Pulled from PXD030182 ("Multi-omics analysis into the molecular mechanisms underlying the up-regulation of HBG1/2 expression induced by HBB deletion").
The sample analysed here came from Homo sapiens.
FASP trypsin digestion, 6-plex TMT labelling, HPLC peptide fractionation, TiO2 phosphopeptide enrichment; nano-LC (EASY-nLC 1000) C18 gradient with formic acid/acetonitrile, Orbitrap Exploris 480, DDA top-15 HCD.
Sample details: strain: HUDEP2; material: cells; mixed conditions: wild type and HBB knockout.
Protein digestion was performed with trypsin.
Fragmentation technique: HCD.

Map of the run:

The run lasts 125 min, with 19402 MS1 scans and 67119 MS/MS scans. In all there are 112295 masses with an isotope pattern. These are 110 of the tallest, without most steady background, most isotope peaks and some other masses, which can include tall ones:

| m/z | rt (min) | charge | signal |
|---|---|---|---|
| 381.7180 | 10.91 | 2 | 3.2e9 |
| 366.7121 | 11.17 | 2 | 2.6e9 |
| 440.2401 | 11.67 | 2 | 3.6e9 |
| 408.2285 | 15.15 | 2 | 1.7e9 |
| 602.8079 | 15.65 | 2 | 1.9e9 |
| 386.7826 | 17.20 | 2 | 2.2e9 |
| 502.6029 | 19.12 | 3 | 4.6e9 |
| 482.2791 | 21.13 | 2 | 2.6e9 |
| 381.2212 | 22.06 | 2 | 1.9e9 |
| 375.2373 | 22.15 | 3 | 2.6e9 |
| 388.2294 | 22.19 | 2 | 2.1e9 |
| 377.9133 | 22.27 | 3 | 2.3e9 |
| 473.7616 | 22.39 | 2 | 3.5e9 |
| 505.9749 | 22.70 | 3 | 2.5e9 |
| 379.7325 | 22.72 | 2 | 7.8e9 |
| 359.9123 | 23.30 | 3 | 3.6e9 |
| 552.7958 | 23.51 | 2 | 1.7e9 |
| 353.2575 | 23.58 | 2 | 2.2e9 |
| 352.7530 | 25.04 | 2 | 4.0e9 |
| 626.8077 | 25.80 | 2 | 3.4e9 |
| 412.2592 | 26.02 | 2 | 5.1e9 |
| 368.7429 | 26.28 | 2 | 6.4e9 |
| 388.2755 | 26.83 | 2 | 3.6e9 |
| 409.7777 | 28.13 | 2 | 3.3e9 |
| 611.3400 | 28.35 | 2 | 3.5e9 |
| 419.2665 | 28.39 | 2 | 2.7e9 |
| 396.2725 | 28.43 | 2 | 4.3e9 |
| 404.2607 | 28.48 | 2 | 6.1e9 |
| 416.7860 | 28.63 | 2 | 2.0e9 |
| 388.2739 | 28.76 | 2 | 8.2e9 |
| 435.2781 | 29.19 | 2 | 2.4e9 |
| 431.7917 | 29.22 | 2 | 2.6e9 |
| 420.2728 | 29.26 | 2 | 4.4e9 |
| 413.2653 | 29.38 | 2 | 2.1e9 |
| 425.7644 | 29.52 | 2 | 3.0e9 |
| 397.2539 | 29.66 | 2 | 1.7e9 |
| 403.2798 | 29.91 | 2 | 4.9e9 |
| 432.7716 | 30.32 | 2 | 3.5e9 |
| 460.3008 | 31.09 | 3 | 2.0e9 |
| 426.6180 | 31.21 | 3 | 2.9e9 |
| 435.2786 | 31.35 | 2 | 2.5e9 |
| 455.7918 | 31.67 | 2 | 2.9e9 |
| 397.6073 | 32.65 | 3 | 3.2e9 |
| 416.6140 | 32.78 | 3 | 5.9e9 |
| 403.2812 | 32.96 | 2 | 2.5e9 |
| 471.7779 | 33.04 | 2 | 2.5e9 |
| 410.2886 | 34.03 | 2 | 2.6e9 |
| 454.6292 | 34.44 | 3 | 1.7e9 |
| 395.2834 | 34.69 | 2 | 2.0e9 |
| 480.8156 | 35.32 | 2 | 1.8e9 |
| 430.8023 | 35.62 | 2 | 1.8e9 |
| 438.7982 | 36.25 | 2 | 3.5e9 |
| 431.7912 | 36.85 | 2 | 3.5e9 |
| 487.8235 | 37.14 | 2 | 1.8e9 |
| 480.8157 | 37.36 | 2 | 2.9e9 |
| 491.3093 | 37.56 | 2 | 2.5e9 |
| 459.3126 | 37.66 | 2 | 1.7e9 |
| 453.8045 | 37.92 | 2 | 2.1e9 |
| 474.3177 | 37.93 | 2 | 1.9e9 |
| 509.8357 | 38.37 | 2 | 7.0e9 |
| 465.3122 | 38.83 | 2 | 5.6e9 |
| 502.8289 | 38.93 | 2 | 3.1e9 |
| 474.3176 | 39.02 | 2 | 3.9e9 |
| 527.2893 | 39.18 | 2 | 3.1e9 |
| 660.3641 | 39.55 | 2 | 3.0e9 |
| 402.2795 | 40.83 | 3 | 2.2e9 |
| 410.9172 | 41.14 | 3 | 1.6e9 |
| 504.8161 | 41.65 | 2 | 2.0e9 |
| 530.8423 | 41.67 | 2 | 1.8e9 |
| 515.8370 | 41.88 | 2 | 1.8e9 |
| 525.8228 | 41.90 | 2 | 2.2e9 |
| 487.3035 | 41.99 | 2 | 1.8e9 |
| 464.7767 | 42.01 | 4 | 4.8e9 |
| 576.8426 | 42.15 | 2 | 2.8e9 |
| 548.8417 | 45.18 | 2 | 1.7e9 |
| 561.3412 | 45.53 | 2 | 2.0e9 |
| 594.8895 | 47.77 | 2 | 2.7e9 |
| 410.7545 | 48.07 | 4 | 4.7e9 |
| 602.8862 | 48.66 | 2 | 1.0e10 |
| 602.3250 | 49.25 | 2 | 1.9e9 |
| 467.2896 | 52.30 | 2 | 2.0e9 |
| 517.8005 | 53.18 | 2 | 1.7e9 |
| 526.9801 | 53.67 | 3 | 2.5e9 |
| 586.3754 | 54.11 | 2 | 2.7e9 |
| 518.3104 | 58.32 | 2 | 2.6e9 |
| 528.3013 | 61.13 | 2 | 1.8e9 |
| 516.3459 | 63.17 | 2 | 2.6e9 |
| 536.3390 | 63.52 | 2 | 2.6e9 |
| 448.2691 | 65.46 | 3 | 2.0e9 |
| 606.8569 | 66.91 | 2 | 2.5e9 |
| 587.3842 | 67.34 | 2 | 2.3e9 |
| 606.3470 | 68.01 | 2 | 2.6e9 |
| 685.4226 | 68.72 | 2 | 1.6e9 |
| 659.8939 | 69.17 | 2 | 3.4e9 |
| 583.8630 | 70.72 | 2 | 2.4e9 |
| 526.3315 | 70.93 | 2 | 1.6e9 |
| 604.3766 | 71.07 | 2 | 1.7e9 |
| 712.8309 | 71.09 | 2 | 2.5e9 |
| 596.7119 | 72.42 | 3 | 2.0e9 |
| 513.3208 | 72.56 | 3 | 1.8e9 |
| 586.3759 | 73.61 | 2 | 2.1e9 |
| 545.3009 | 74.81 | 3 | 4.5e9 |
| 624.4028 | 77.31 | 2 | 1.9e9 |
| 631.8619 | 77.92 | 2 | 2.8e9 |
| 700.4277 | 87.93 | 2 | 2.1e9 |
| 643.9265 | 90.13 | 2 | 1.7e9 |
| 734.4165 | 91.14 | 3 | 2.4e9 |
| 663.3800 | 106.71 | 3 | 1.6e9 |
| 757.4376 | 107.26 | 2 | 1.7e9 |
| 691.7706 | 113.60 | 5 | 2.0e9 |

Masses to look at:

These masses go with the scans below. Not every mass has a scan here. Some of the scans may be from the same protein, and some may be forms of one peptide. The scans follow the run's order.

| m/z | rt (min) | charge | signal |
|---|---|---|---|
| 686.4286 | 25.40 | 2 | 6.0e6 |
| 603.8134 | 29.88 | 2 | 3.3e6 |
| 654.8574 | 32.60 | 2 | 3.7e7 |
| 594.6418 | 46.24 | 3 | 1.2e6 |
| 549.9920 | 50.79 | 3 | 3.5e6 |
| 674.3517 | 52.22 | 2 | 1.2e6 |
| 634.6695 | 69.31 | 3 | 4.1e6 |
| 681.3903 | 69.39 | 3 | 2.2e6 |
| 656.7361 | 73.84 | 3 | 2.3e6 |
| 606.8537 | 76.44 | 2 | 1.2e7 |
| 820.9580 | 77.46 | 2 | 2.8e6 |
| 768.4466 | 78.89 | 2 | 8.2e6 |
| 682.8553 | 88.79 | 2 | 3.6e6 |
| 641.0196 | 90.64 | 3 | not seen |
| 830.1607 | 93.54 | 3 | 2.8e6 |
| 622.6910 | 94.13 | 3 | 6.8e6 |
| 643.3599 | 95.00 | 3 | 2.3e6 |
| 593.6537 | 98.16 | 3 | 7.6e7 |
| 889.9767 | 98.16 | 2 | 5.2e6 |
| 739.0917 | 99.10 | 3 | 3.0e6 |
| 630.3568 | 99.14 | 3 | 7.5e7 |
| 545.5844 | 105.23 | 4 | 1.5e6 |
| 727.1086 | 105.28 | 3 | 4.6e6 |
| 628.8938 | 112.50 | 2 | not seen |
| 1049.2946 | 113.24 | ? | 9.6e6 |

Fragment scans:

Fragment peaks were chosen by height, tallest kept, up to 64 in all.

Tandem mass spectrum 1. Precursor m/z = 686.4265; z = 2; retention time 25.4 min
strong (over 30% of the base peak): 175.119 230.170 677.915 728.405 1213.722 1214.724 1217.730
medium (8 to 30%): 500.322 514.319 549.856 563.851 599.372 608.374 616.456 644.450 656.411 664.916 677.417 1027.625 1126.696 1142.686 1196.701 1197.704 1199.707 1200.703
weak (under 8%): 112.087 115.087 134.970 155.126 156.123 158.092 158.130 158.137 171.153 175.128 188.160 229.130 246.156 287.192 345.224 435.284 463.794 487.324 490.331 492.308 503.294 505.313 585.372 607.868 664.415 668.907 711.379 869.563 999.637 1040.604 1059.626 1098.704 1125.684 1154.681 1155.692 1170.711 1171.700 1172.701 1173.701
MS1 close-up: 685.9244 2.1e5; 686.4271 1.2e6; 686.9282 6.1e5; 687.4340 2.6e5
Marked peaks:
ion	m/z
y1 +R	175.119
y2 +A	246.156
y3 +V	345.224
y5 +GT	503.294
y7 +PQ	728.405
b1 +(+229.16)-G	287.192
b2 +K(+229.16)	644.450
b4 +PQ	869.563
b4²⁺	435.284
b5²⁺ +G	463.794
b6 +T	1027.625
b6²⁺	514.319
b7 +V	1126.696
b7²⁺	563.851
b8²⁺ +A	599.372
y1-NH3	158.092
y2-NH3	229.130
y7-NH3	711.379
b6-H2O²⁺	505.313
a2	616.456
a6	999.637
a7	1098.704
parent-H2O²⁺	677.417
parent-NH3²⁺	677.915
R-NH3 immonium	112.087
cleaved tag	230.170
Best candidate: (+229.16)-GK(+229.16)PQGTVAR
Est. probability: 0.99

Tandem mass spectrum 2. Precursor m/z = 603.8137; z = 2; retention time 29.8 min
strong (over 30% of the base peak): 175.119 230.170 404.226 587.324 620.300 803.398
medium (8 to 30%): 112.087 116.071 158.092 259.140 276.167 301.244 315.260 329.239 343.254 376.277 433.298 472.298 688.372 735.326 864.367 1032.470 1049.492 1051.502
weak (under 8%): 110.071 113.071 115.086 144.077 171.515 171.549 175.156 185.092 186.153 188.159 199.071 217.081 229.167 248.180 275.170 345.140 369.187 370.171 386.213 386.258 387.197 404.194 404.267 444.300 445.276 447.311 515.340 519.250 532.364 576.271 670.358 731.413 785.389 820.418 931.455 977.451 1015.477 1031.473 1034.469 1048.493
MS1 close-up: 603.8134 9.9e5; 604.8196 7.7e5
Marked peaks:
ion	m/z
y1 +R	175.119
y2 +T	276.167
y3 +Q	404.226
y4 +D	519.250
y5 +T	620.300
y6 +D	735.326
y7 +E	864.367
b1 +(+229.16)-L	343.254
b2 +E	472.298
b3 +D	587.324
b4 +T	688.372
b5 +D	803.398
b6 +Q	931.455
y1-NH3	158.092
y2-NH3	259.140
y3-H2O	386.213
y3-NH3	387.197
b4-H2O	670.358
b5-H2O	785.389
b7-NH3	1015.477
a1	315.260
a2	444.300
int(DT-H2O)	199.071
int(DT)	217.081
int(TDQ)	345.140
R-NH3 immonium	112.087
cleaved tag	230.170
Best candidate: (+229.16)-LEDTDQTR
Est. probability: 0.99

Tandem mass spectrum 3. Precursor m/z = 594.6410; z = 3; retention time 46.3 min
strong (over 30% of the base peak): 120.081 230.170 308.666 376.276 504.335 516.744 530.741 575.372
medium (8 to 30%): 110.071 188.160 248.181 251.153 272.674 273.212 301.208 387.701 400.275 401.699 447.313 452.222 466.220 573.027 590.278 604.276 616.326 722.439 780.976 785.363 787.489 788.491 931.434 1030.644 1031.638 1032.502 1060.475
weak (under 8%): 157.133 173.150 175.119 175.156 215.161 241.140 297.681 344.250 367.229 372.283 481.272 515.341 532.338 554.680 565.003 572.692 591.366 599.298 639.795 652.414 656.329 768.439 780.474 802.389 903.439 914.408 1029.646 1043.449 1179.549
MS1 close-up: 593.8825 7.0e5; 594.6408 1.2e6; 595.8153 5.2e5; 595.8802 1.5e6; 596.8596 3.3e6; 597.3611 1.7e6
Marked peaks:
ion	m/z
y1 +K(+229.16)	376.276
y2 +A	447.313
y3 +G	504.335
y4 +A	575.372
y5 +F	722.439
b2²⁺ +(+229.16)-RD	251.153
b3 +D	616.326
b3²⁺	308.666
b5 +GE	802.389
b5²⁺	401.699
b6 +E	931.434
b6²⁺	466.220
b7 +E	1060.475
b7²⁺	530.741
b8²⁺ +F	604.276
b9²⁺ +A	639.795
b3-NH3	599.298
b5-NH3	785.363
b6-NH3	914.408
b7-NH3	1043.449
a6	903.439
F immonium	120.081
cleaved tag	230.170
Best candidate: (+229.16)-RDDGEEEFAGAK(+229.16)
Est. probability: 0.99

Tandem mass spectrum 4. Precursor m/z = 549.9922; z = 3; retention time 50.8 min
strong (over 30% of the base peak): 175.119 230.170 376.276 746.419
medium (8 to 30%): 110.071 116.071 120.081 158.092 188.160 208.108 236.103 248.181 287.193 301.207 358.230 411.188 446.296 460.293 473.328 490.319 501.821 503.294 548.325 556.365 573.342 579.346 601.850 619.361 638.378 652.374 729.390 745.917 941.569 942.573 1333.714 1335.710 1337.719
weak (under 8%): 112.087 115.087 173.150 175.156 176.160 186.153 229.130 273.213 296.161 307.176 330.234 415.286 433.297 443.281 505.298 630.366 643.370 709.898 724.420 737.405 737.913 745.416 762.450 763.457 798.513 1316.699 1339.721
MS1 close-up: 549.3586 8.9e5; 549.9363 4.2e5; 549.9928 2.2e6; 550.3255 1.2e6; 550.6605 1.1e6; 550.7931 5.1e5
Compared with scan 1, this peptide measures about 276.12 Da heavier. The peaks in common include that scan's b1, y1 and y5. Shifted by that mass, divided by the ion's charge: that scan's b4²⁺ to 573.342 (b7²⁺ here), b5²⁺ to 601.850 (b8²⁺ here), b6²⁺ to 652.374 (b9²⁺ here).
Marked peaks:
ion	m/z
y1 +R	175.119
y5	503.294
y7 +PQ(+0.98)	729.390
b1 +(+229.16)-G	287.193
b2 +A	358.230
b3 +F	505.298
b5²⁺ +GK(+229.16)	460.293
b7²⁺ +PQ(+0.98)	573.342
b8²⁺ +G	601.850
b9²⁺ +T	652.374
y1-NH3	158.092
y2-NH3	229.130
b9-H2O²⁺	643.370
a2	330.234
R-NH3 immonium	112.087
F immonium	120.081
cleaved tag	230.170
Best candidate: (+229.16)-GAFGK(+229.16)PQ(+0.98)GTVAR
Est. probability: 0.98

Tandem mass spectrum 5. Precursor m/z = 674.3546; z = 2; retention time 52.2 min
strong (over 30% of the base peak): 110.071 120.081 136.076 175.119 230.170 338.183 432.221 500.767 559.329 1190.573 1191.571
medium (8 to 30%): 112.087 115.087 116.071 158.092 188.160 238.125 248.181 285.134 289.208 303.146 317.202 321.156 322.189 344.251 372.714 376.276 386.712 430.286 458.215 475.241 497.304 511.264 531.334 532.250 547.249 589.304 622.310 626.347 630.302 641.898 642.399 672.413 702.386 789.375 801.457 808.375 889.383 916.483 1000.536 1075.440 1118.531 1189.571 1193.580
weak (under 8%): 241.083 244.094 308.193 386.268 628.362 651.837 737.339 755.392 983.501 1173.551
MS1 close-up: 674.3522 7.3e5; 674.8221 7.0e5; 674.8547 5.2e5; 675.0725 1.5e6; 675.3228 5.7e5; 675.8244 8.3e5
Marked peaks:
ion	m/z
y1 +R	175.119
y3 +QE	432.221
y4 +D	547.249
y6 +LE	789.375
b1 +(+229.16)-S	317.202
b2 +L	430.286
b3 +E	559.329
b4 +L	672.413
b5 +E	801.457
b6 +D	916.483
y1-NH3	158.092
a1	289.208
a3	531.334
R-NH3 immonium	112.087
cleaved tag	230.170
Best candidate: (+229.16)-SLELEDQER
Est. probability: 0.99

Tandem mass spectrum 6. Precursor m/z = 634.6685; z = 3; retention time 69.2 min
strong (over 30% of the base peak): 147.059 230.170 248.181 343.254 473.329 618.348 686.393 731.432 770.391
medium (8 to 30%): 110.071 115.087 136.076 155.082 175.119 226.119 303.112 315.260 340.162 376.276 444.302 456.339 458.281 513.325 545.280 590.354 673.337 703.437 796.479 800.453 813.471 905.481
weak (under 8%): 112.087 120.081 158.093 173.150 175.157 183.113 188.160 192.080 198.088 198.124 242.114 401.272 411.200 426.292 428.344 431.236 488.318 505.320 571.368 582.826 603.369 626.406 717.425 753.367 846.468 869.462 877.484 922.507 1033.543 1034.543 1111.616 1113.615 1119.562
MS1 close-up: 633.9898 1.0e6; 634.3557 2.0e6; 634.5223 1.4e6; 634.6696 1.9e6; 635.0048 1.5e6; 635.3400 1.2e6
Marked peaks:
ion	m/z
y1 +R	175.119
y4 +AAN	431.236
y5 +N	545.280
y6 +Q	673.337
y7 +P	770.391
y8 +V	869.462
b1 +[+229.1629]-I	343.254
b2 +T	444.302
b3 +C[+71.0371]	618.348
b4 +L	731.432
b5 +C[+71.0371]	905.481
b6 +Q	1033.543
y1-NH3	158.093
y7-NH3	753.367
b2-H2O	426.292
a1	315.260
a3	590.354
a4	703.437
a5	877.484
int(PQN)	340.162
int(PQNA)	411.200
R-NH3 immonium	112.087
cleaved tag	230.170
b6+i	1034.543
Best candidate: [+229.1629]-ITC[+71.0371]LC[+71.0371]QVPQNAANR
Est. probability: 0.90

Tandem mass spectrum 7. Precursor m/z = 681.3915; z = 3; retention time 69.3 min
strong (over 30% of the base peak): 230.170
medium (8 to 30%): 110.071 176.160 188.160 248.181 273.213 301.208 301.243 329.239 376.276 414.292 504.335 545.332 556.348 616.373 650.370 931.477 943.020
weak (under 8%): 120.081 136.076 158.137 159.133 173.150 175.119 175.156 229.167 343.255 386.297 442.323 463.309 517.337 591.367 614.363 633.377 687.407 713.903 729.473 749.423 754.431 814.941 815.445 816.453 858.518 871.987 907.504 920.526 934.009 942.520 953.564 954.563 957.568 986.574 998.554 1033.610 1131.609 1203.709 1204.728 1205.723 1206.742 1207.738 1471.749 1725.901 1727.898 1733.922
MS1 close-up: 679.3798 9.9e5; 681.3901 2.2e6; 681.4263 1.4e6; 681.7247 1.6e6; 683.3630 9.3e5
Marked peaks:
ion	m/z
y1 +K(+229.16)	376.276
y2 +Q	504.335
y3 +S	591.367
y4 +Y	754.431
y5²⁺ +K(+229.16)	556.348
y8²⁺ +AED	713.903
y9²⁺ +A	749.423
y10²⁺ +M	814.941
b1 +(+229.16)-A	301.208
b2 +L	414.292
b3 +M	545.332
b4 +A	616.373
b5 +A	687.407
b6 +E	816.453
b7 +D	931.477
a1	273.213
a2	386.297
a3	517.337
Y immonium	136.076
cleaved tag	230.170
y10²⁺+i	815.445
Best candidate: (+229.16)-ALMAAEDK(+229.16)YSQK(+229.16)
Est. probability: 0.99

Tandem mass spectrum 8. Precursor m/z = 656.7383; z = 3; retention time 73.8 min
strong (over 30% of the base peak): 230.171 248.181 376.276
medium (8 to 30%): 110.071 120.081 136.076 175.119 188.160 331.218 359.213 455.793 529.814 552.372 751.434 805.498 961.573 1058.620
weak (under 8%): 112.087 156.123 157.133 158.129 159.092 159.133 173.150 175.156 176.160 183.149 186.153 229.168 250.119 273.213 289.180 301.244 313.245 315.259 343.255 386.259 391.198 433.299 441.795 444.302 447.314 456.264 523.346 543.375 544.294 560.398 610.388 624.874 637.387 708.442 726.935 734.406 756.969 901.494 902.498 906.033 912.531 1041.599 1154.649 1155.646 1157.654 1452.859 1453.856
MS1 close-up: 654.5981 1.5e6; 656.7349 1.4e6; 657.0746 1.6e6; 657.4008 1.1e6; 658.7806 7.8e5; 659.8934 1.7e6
Marked peaks:
ion	m/z
y1 +K(+229.16)	376.276
y2 +F	523.346
y3 +N	637.387
y4 +N	751.434
y6 +PL	961.573
y7 +P	1058.620
y7²⁺	529.814
y8²⁺ +K(+229.16)	708.442
y9²⁺ +P	756.969
y10²⁺ +P	805.498
b1 +(+229.16)-E	359.213
b2 +P	456.264
b4²⁺ +PK(+229.16)	455.793
y4-NH3	734.406
y7-NH3	1041.599
a1	331.218
int(PPK(+229.16))	552.372
F immonium	120.081
cleaved tag	230.171
Best candidate: (+229.16)-EPPK(+229.16)PPLNNFK(+229.16)
Est. probability: 0.99

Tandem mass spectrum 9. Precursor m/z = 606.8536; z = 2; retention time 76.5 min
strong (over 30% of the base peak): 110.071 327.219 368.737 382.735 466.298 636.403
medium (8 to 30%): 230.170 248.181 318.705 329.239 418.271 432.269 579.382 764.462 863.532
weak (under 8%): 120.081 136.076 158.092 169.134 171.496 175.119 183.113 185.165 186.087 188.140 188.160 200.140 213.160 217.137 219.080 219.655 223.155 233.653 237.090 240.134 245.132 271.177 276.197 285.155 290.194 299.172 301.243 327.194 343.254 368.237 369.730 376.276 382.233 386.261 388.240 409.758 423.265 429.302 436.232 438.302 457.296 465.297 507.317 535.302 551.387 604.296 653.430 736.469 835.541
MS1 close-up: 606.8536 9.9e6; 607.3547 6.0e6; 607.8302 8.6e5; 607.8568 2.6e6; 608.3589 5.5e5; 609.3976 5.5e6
Marked peaks:
ion	m/z
y2 +MS	237.090
b1 +(+229.16)-V	329.239
b2 +H	466.298
b3 +I	579.382
b4 +G	636.403
b4²⁺	318.705
b5 +Q	764.462
b5²⁺	382.735
b6 +V	863.532
b6²⁺	432.269
y2-H2O	219.080
b6-H2O²⁺	423.265
a1	301.243
a2	438.302
a3	551.387
a5	736.469
a6	835.541
int(GQ-CO)	158.092
int(VI-CO)	185.165
int(GQ)	186.087
int(VI)	213.160
int(IM-CO)	217.137
int(IM)	245.132
int(GQV)	285.155
int(IGQ)	299.172
int(HIGQ)	436.232
H immonium	110.071
cleaved tag	230.170
Best candidate: (+229.16)-VHIGQVIMS
Est. probability: 0.99

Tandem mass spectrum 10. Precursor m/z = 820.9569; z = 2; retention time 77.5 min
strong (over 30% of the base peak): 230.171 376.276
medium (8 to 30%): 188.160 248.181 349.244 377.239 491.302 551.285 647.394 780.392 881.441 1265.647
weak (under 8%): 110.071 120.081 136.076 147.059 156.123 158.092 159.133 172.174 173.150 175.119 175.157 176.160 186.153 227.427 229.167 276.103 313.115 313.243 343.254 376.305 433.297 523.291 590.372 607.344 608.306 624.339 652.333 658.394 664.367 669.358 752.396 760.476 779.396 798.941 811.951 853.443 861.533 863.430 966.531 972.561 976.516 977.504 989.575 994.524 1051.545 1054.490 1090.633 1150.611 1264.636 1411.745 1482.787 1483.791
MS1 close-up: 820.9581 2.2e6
Marked peaks:
ion	m/z
y1 +K[+229.1629]	376.276
y2 +D	491.302
y3 +V	590.372
y4 +G	647.394
y5 +L	760.476
y6 +T	861.533
y7 +Q	989.575
y8 +T	1090.633
b1 +[+229.1629]-F	377.239
b2 +C[+71.0371]	551.285
b3 +T	652.333
b4 +Q	780.392
b5 +T	881.441
b6 +L	994.524
b7 +G	1051.545
b8 +V	1150.611
b9 +D	1265.647
y7-NH3	972.561
b5-H2O	863.430
b6-H2O	976.516
b6-NH3	977.504
a1	349.244
a2	523.291
a3	624.339
a4	752.396
a5	853.443
a6	966.531
parent-H2O²⁺	811.951
int(C[+71.0371]T)	276.103
F immonium	120.081
cleaved tag	230.171
Best candidate: [+229.1629]-FC[+71.0371]TQTLGVDK[+229.1629]
Est. probability: 0.90

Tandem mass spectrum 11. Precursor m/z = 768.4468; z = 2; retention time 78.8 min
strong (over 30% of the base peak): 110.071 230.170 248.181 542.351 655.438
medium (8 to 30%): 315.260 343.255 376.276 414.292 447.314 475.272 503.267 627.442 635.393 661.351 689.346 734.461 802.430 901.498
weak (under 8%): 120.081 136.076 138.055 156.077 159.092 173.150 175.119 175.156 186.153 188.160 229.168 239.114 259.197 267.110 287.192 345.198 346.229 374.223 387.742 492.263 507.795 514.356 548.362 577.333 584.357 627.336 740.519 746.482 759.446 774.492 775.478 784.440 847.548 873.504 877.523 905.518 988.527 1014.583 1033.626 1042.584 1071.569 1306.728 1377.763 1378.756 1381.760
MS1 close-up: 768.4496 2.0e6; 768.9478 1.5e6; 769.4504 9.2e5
Marked peaks:
ion	m/z
y1 +K(+229.16)	376.276
y2 +A	447.314
y3 +T	548.362
y4 +S	635.393
y5 +V	734.461
y6 +L	847.548
y7 +W	1033.626
b1 +(+229.16)-G	287.192
b2 +S	374.223
b3 +E	503.267
b4 +W	689.346
b5 +L	802.430
b6 +V	901.498
b7 +S	988.527
b8-H2O	1071.569
a1	259.197
a2	346.229
a3	475.272
a4	661.351
a6	873.504
parent-H2O²⁺	759.446
W immonium	159.092
cleaved tag	230.170
Best candidate: (+229.16)-GSEWLVSTAK(+229.16)
Est. probability: 0.99

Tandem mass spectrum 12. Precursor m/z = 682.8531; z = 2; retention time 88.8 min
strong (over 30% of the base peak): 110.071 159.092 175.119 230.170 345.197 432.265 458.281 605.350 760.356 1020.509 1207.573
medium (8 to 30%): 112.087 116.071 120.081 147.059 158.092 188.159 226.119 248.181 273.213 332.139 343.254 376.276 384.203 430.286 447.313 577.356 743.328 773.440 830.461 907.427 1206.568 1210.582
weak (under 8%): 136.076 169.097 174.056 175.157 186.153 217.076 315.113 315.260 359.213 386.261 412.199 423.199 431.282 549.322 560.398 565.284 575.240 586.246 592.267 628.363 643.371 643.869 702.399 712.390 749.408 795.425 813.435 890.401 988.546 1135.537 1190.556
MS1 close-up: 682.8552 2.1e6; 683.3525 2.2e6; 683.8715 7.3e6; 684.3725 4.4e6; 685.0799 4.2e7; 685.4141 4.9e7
Marked peaks:
ion	m/z
y1 +R	175.119
y4 +GWC[+71.0371]	592.267
y6 +PA	760.356
y7 +F	907.427
y8 +I	1020.509
b1 +[+229.1629]-D	345.197
b2 +I	458.281
b3 +F	605.350
b4 +P	702.399
b5 +A	773.440
b6 +G	830.461
y1-NH3	158.092
y2-NH3	332.139
y4-NH3	575.240
y6-NH3	743.328
y7-NH3	890.401
a2	430.286
a3	577.356
int(PA)	169.097
int(PAG)	226.119
int(PAGW)	412.199
int(PAGWC[+71.0371])	586.246
R-NH3 immonium	112.087
F immonium	120.081
W immonium	159.092
cleaved tag	230.170
Best candidate: [+229.1629]-DIFPAGWC[+71.0371]R
Est. probability: 0.90

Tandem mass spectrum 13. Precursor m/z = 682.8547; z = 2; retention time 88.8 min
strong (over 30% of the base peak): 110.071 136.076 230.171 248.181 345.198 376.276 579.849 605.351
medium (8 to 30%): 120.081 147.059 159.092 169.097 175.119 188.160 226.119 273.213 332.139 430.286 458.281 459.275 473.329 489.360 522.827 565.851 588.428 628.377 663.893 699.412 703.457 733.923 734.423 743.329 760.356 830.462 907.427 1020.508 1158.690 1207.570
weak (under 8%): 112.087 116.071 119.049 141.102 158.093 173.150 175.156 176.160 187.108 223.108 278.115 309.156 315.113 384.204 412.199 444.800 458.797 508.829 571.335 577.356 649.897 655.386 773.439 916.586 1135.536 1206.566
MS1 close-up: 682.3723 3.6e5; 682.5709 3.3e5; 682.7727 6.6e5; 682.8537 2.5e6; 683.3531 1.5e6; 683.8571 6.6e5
Same precursor as scan 12 and at about the same time. The peaks in common include scan 12's b2, b3, b5, b6, y1, y6, y7 and y8.
Marked peaks:
ion	m/z
y1 +R	175.119
y6	760.356
y7 +F	907.427
y8 +I	1020.508
b1 +[+229.1629]-D	345.198
b2 +I	458.281
b3 +F	605.351
b5 +PA	773.439
b6 +G	830.462
y1-NH3	158.093
y2-NH3	332.139
y6-NH3	743.329
a2	430.286
a3	577.356
int(PAG)	226.119
int(PAGW)	412.199
R-NH3 immonium	112.087
F immonium	120.081
W immonium	159.092
cleaved tag	230.171
Best candidate: [+229.1629]-DIFPAGWC[+71.0371]R
Est. probability: 0.90

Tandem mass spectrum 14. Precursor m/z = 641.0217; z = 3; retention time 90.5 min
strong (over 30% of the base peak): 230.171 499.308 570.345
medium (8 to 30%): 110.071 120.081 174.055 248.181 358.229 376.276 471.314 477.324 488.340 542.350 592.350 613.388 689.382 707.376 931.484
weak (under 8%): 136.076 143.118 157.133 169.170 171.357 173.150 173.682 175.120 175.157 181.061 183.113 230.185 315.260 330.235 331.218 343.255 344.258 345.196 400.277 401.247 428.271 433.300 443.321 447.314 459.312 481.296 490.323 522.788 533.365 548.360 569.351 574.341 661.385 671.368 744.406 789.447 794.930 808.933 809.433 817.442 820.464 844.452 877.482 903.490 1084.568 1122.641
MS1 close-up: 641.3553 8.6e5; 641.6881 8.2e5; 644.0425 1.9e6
Marked peaks:
ion	m/z
y1 +K(+229.16)	376.276
y2 +T	477.324
y3 +D	592.350
y4 +D	707.376
y5 +L	820.464
y6 +G	877.482
b1 +(+229.16)-Q	358.229
b2 +I	471.314
b3 +W(+31.99)	689.382
b4 +Q	817.442
b5 +N	931.484
y2-H2O	459.312
y3-H2O	574.341
b3-H2O	671.368
b7-NH3	1084.568
a1	330.235
a2	443.321
a3	661.385
a4	789.447
a5	903.490
cleaved tag	230.171
Best candidate: (+229.16)-QIW(+31.99)QNLGLDDTK(+229.16)
Est. probability: 0.90

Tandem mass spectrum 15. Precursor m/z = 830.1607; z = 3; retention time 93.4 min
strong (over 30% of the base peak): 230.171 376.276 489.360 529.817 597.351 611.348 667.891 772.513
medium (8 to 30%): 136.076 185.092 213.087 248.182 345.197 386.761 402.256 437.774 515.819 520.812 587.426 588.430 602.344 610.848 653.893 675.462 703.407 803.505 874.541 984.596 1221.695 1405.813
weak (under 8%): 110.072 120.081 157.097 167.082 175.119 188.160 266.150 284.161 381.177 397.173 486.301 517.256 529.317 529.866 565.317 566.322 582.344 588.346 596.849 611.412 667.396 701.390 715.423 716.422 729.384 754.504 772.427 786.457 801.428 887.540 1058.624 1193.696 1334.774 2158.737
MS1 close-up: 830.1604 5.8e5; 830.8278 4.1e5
Marked peaks:
ion	m/z
y1 +K(+229.16)	376.276
y2 +L	489.360
y3 +V	588.430
y4 +S	675.462
y5 +P	772.513
y5²⁺	386.761
y6 +D	887.540
y7 +P	984.596
b1 +(+229.16)-K(+229.16)	587.426
b3 +SE	803.505
b3²⁺	402.256
b4 +A	874.541
b4²⁺	437.774
b5²⁺ +P	486.301
b6 +S	1058.624
b6²⁺	529.817
b7 +Y	1221.695
b7²⁺	611.348
b8 +I	1334.774
b8²⁺	667.891
b9 +A	1405.813
b9²⁺	703.407
y5-H2O	754.504
b6-H2O²⁺	520.812
b7-H2O²⁺	602.344
a7	1193.696
int(PS-CO)	157.097
int(PS-H2O)	167.082
int(PS)	185.092
int(PD)	213.087
int(PSV-H2O)	266.150
int(PSV)	284.161
int(PDPS)	397.173
Y immonium	136.076
cleaved tag	230.171
Best candidate: (+229.16)-K(+229.16)SEAPSYIAVPDPSVLK(+229.16)
Est. probability: 0.99

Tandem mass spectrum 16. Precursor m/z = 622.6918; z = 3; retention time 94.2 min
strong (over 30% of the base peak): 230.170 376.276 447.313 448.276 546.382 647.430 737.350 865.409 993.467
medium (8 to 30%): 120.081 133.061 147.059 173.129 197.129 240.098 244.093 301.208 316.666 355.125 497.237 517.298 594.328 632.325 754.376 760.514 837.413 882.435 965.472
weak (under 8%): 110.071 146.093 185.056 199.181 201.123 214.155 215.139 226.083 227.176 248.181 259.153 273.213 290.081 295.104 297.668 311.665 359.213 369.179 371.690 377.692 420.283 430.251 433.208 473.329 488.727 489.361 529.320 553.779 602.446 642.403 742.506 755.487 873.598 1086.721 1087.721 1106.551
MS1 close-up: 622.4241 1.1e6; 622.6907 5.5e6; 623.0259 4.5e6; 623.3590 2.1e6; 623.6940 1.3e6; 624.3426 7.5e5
Marked peaks:
ion	m/z
y1 +K[+229.1629]	376.276
y2 +A	447.313
y3 +V	546.382
y4 +T	647.430
y5 +L	760.514
y6 +L	873.598
b1 +[+229.1629]-A	301.208
b2 +F	448.276
b4 +C[+71.0371]D	737.350
b5 +Q	865.409
b6 +Q	993.467
b7 +L	1106.551
y5-H2O	742.506
a1	273.213
a2	420.283
a3	594.328
a5	837.413
a6	965.472
int(TV-CO)	173.129
int(LT-H2O)	197.129
int(LL-CO)	199.181
int(TV)	201.123
int(LT)	215.139
int(LL)	227.176
int(DQ)	244.093
int(C[+71.0371]D)	290.081
F immonium	120.081
cleaved tag	230.170
Best candidate: [+229.1629]-AFC[+71.0371]DQQLLTVAK[+229.1629]
Est. probability: 0.90

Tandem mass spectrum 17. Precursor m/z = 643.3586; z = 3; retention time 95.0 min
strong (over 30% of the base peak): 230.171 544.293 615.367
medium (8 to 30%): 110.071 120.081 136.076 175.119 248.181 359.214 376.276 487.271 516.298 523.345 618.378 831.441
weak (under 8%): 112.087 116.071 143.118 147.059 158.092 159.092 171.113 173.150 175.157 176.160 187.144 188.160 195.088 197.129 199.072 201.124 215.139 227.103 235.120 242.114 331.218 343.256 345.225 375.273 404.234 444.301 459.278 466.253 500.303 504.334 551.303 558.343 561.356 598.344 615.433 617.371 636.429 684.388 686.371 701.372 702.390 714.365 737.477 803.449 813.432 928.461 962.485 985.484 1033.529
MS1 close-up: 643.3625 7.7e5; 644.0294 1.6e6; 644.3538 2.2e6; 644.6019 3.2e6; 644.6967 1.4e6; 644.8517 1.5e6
Marked peaks:
ion	m/z
y1 +K(+229.16)	376.276
y2 +F	523.345
y3 +L	636.429
y4 +T	737.477
b1 +(+229.16)-T	331.218
b2 +L	444.301
b3 +N	558.343
b4 +G	615.367
b6 +SE	831.441
b7 +M	962.485
b4-NH3	598.344
b5-H2O	684.388
b6-H2O	813.432
a6	803.449
F immonium	120.081
cleaved tag	230.171
Best candidate: (+229.16)-TLNGSEMASATLFK(+229.16)
Est. probability: 0.99

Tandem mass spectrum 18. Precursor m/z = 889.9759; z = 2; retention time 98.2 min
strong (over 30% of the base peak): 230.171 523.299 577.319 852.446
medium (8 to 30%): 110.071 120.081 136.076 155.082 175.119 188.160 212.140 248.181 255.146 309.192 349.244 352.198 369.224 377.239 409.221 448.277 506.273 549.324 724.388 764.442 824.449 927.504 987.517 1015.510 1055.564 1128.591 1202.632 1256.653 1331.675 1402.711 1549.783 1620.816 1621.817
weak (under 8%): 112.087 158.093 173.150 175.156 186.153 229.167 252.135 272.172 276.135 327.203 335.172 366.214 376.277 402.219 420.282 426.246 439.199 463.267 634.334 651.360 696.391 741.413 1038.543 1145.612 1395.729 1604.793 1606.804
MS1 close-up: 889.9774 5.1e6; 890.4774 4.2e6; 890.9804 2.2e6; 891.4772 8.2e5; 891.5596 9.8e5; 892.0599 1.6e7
Marked peaks:
ion	m/z
y1 +R	175.119
y2 +P	272.172
y3 +P	369.224
y4 +G	426.246
y5 +P	523.299
y6 +Q	651.360
y7 +L	764.442
y8 +Y	927.504
y9 +Q	1055.564
y10 +F	1202.632
y11 +E	1331.675
y12 +A	1402.711
b1 +(+229.16)-F	377.239
b2 +A	448.277
b3 +E	577.319
b4 +F	724.388
b5 +Q	852.446
b6 +Y	1015.510
b7 +L	1128.591
b8 +Q	1256.653
y1-NH3	158.093
y2-NH3	255.146
y3-NH3	352.198
y4-NH3	409.221
y5-NH3	506.273
y6-NH3	634.334
y9-NH3	1038.543
a1	349.244
a2	420.282
a3	549.324
a4	696.391
a5	824.449
a6	987.517
int(PG)	155.082
int(PGP)	252.135
int(FQ)	276.135
int(FQY)	439.199
R-NH3 immonium	112.087
F immonium	120.081
Y immonium	136.076
cleaved tag	230.171
Best candidate: (+229.16)-FAEFQYLQPGPPR
Est. probability: 0.99

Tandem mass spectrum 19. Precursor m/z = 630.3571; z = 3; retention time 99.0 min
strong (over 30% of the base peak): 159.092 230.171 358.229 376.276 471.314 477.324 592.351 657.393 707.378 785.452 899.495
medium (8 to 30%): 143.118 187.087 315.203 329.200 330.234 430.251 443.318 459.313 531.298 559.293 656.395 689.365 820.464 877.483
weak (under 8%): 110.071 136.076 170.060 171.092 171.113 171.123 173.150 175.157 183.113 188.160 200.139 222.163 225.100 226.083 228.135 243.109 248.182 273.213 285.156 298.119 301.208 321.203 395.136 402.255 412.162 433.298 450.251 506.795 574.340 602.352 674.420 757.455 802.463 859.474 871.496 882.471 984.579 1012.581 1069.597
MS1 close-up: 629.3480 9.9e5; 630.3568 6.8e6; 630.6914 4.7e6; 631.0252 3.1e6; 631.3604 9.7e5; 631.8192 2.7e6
Against scan 14, the neutral mass is about 31.99 Da lighter. Shared peaks include scan 14's b1, b2, y1, y2, y3, y4, y5 and y6. Moved by the same mass: scan 14's b3 to 657.393, b4 to 785.452, b5 to 899.495.
Marked peaks:
ion	m/z
y1 +K(+229.16)	376.276
y2 +T	477.324
y3 +D	592.351
y4 +D	707.378
y5 +L	820.464
y6 +G	877.483
b1 +(+229.16)-Q	358.229
b2 +I	471.314
b3 +W	657.393
b4 +Q	785.452
b5 +N	899.495
b6 +L	1012.581
b7 +G	1069.597
y2-H2O	459.313
y3-H2O	574.340
y4-H2O	689.365
y6-H2O	859.474
b5-NH3	882.471
a1	330.234
a2	443.318
a4	757.455
a5	871.496
a6	984.579
int(LG-CO)	143.118
int(LG)	171.113
int(NL-CO)	200.139
int(NL)	228.135
int(QN)	243.109
int(NLG)	285.156
W immonium	159.092
cleaved tag	230.171
Best candidate: (+229.16)-QIWQNLGLDDTK(+229.16)
Est. probability: 0.99

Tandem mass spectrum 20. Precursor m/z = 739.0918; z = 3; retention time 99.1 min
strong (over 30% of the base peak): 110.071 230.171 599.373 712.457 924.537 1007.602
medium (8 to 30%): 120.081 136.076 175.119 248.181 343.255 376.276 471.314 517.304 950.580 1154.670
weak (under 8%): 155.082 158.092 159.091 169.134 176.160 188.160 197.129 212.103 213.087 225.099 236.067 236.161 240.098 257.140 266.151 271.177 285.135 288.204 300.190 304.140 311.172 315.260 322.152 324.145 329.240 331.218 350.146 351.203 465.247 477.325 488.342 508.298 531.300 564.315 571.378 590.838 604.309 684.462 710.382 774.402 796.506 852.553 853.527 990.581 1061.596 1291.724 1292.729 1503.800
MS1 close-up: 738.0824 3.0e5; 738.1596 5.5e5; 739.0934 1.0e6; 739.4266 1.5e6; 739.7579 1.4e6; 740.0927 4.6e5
Marked peaks:
ion	m/z
y1 +R	175.119
y2 +L	288.204
y7	796.506
y8 +G	853.527
y9 +P	950.580
y10 +G	1007.602
y11 +F	1154.670
y12 +H	1291.724
y14 +PD	1503.800
b1 +(+229.16)-I	343.255
b2 +Q	471.314
b3 +Q	599.373
b4 +L	712.457
b6 +PD	924.537
b7 +H	1061.596
b7²⁺	531.300
b11²⁺	710.382
y1-NH3	158.092
y2-NH3	271.177
y10-NH3	990.581
a1	315.260
a3	571.378
a4	684.462
int(GP)	155.082
int(PV-CO)	169.134
int(PV)	197.129
int(GPG)	212.103
int(PD)	213.087
int(HF-CO)	257.140
int(HF)	285.135
int(PVN)	311.172
int(PDH)	350.146
int(PGPV)	351.203
int(PGPVN)	465.247
int(PGPVNV)	564.315
H immonium	110.071
F immonium	120.081
cleaved tag	230.171
y12+i	1292.729
Best candidate: (+229.16)-IQQLPDHFGPGPVNVVLR
Est. probability: 0.99

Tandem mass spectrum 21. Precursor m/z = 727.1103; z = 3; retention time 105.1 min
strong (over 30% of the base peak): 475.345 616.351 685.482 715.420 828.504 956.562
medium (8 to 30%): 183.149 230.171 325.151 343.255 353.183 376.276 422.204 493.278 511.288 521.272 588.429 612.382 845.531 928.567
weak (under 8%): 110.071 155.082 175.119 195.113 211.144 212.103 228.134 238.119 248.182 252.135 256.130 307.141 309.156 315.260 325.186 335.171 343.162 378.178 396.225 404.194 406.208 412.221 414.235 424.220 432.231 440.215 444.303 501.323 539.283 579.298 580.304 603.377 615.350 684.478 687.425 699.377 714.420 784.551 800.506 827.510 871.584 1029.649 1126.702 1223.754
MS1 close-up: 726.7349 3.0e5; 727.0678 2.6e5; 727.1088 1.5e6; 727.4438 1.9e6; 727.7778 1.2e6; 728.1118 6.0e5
Marked peaks:
ion	m/z
y1 +K(+229.16)	376.276
y2 +V	475.345
y3 +I	588.429
y4 +P	685.482
y5 +V	784.551
y6 +S	871.584
y8 +GT	1029.649
y9 +P	1126.702
y10 +P	1223.754
y10²⁺	612.382
b1 +(+229.16)-L	343.255
b2 +T	444.303
b3 +G	501.323
b4 +D	616.351
b5 +V	715.420
b6 +L	828.504
b7 +Q	956.562
y10-H2O²⁺	603.377
a1	315.260
a5	687.425
a6	800.506
a7	928.567
int(PG)	155.082
int(PI-CO)	183.149
int(PP)	195.113
int(PI)	211.144
int(PGT-H2O)	238.119
int(PPG)	252.135
int(PGT)	256.130
int(PGTS)	343.162
int(PPGT)	353.183
int(PPGTS)	440.215
int(PPGTSV)	539.283
cleaved tag	230.171
Best candidate: (+229.16)-LTGDVLQPPGTSVPIVK(+229.16)
Est. probability: 0.99

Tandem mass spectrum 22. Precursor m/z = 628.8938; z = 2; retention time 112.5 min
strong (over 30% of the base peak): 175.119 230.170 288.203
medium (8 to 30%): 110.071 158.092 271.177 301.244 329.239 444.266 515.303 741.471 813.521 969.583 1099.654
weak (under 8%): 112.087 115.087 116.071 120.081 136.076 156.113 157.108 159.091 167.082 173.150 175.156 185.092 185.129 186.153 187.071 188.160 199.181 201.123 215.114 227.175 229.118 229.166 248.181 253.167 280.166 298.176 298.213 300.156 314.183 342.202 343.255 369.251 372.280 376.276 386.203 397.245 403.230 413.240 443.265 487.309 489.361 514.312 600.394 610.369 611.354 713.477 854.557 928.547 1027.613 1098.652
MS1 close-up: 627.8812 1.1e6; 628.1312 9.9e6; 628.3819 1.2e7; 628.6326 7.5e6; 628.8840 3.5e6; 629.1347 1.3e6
Marked peaks:
ion	m/z
y1 +R	175.119
y2 +L	288.203
y3 +D	403.230
y7	813.521
y8 +D	928.547
b1 +(+229.16)-V	329.239
b2 +D	444.266
b3 +A	515.303
b5 +LL	741.471
b6 +L	854.557
b7 +D	969.583
y1-H2O	157.108
y1-NH3	158.092
y2-NH3	271.177
y3-NH3	386.203
a1	301.244
a3	487.309
a5	713.477
int(AL)	185.129
int(DA)	187.071
int(LL-CO)	199.181
int(LD-CO)	201.123
int(LL)	227.175
int(LD)	229.118
int(ALL)	298.213
int(DAL)	300.156
int(LLD)	342.202
int(DALL)	413.240
R-NH3 immonium	112.087
cleaved tag	230.170
Best candidate: (+229.16)-VDALLLDLR
Est. probability: 0.99

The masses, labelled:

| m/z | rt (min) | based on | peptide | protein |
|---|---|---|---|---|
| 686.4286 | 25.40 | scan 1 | (+229.16)-GK(+229.16)PQGTVAR | RPL10 (or a close relative) |
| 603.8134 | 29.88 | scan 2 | (+229.16)-LEDTDQTR | EARS2 |
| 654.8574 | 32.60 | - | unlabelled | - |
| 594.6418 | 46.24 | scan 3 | (+229.16)-RDDGEEEFAGAK(+229.16) | CCAR2 |
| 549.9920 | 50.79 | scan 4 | (+229.16)-GAFGK(+229.16)PQ(+0.98)GTVAR | RPL10 (or a close relative) |
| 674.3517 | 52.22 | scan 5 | (+229.16)-SLELEDQER | NUP62 |
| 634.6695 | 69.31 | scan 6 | [+229.1629]-ITC[+71.0371]LC[+71.0371]QVPQNAANR | AARS1 |
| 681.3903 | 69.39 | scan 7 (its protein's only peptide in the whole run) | (+229.16)-ALMAAEDK(+229.16)YSQK(+229.16) | TPM1 (or a close relative) (rests on one peptide) |
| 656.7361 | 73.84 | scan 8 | (+229.16)-EPPK(+229.16)PPLNNFK(+229.16) | SCML2 |
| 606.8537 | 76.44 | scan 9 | (+229.16)-VHIGQVIMS | RPL10 (or a close relative) |
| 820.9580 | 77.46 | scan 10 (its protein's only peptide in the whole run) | [+229.1629]-FC[+71.0371]TQTLGVDK[+229.1629] | GUCD1 (rests on one peptide) |
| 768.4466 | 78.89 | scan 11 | (+229.16)-GSEWLVSTAK(+229.16) | EARS2 |
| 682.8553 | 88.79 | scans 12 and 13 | [+229.1629]-DIFPAGWC[+71.0371]R | SCML2 |
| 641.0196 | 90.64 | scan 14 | (+229.16)-QIW(+31.99)QNLGLDDTK(+229.16) | AARS1 |
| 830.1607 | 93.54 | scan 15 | (+229.16)-K(+229.16)SEAPSYIAVPDPSVLK(+229.16) | SCML2 |
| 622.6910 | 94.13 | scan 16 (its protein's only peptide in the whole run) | [+229.1629]-AFC[+71.0371]DQQLLTVAK[+229.1629] | QRSL1 (rests on one peptide) |
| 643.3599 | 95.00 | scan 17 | (+229.16)-TLNGSEMASATLFK(+229.16) | SCML2 |
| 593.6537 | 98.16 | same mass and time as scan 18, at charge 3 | (+229.16)-FAEFQYLQPGPPR | CCAR2 |
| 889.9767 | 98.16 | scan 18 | (+229.16)-FAEFQYLQPGPPR | CCAR2 |
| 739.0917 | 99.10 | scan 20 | (+229.16)-IQQLPDHFGPGPVNVVLR | SCML2 |
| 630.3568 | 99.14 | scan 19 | (+229.16)-QIWQNLGLDDTK(+229.16) | AARS1 |
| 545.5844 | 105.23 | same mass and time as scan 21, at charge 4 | (+229.16)-LTGDVLQPPGTSVPIVK(+229.16) | SCML2 |
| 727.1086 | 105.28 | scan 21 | (+229.16)-LTGDVLQPPGTSVPIVK(+229.16) | SCML2 |
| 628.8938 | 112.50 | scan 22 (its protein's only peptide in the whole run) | (+229.16)-VDALLLDLR | MED6 (rests on one peptide) |
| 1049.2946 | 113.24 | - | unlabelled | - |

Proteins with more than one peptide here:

- Scans 1, 4 and 9: 3 peptides of Large ribosomal subunit protein uL16 (RPL10, P27635). These scans cover residues 117-137 of its 214 residues. Each could also come from a close relative.
- Scans 2 and 11: 2 peptides of Nondiscriminating glutamyl-tRNA synthetase EARS2, mitochondrial (EARS2, Q5JPH6). These scans cover residues 75-82 and 247-256 of its 523 residues.
- Scans 3 and 18: 2 peptides of Cell cycle and apoptosis regulator protein 2 (CCAR2, Q8N163). These scans cover residues 405-417 and 656-667 of its 923 residues.
- Scans 6, 14 and 19: 2 peptides of Alanine--tRNA ligase, cytoplasmic (AARS1, P49588). These scans cover residues 154-165 and 899-912 of its 968 residues.
- Scans 8, 12, 13, 15, 17, 20 and 21: 6 peptides of Sex comb on midleg-like protein 2 (SCML2, Q9UQR0). These scans cover residues 148-161, 163-173, 223-248, 376-393 and 605-621 of its 700 residues.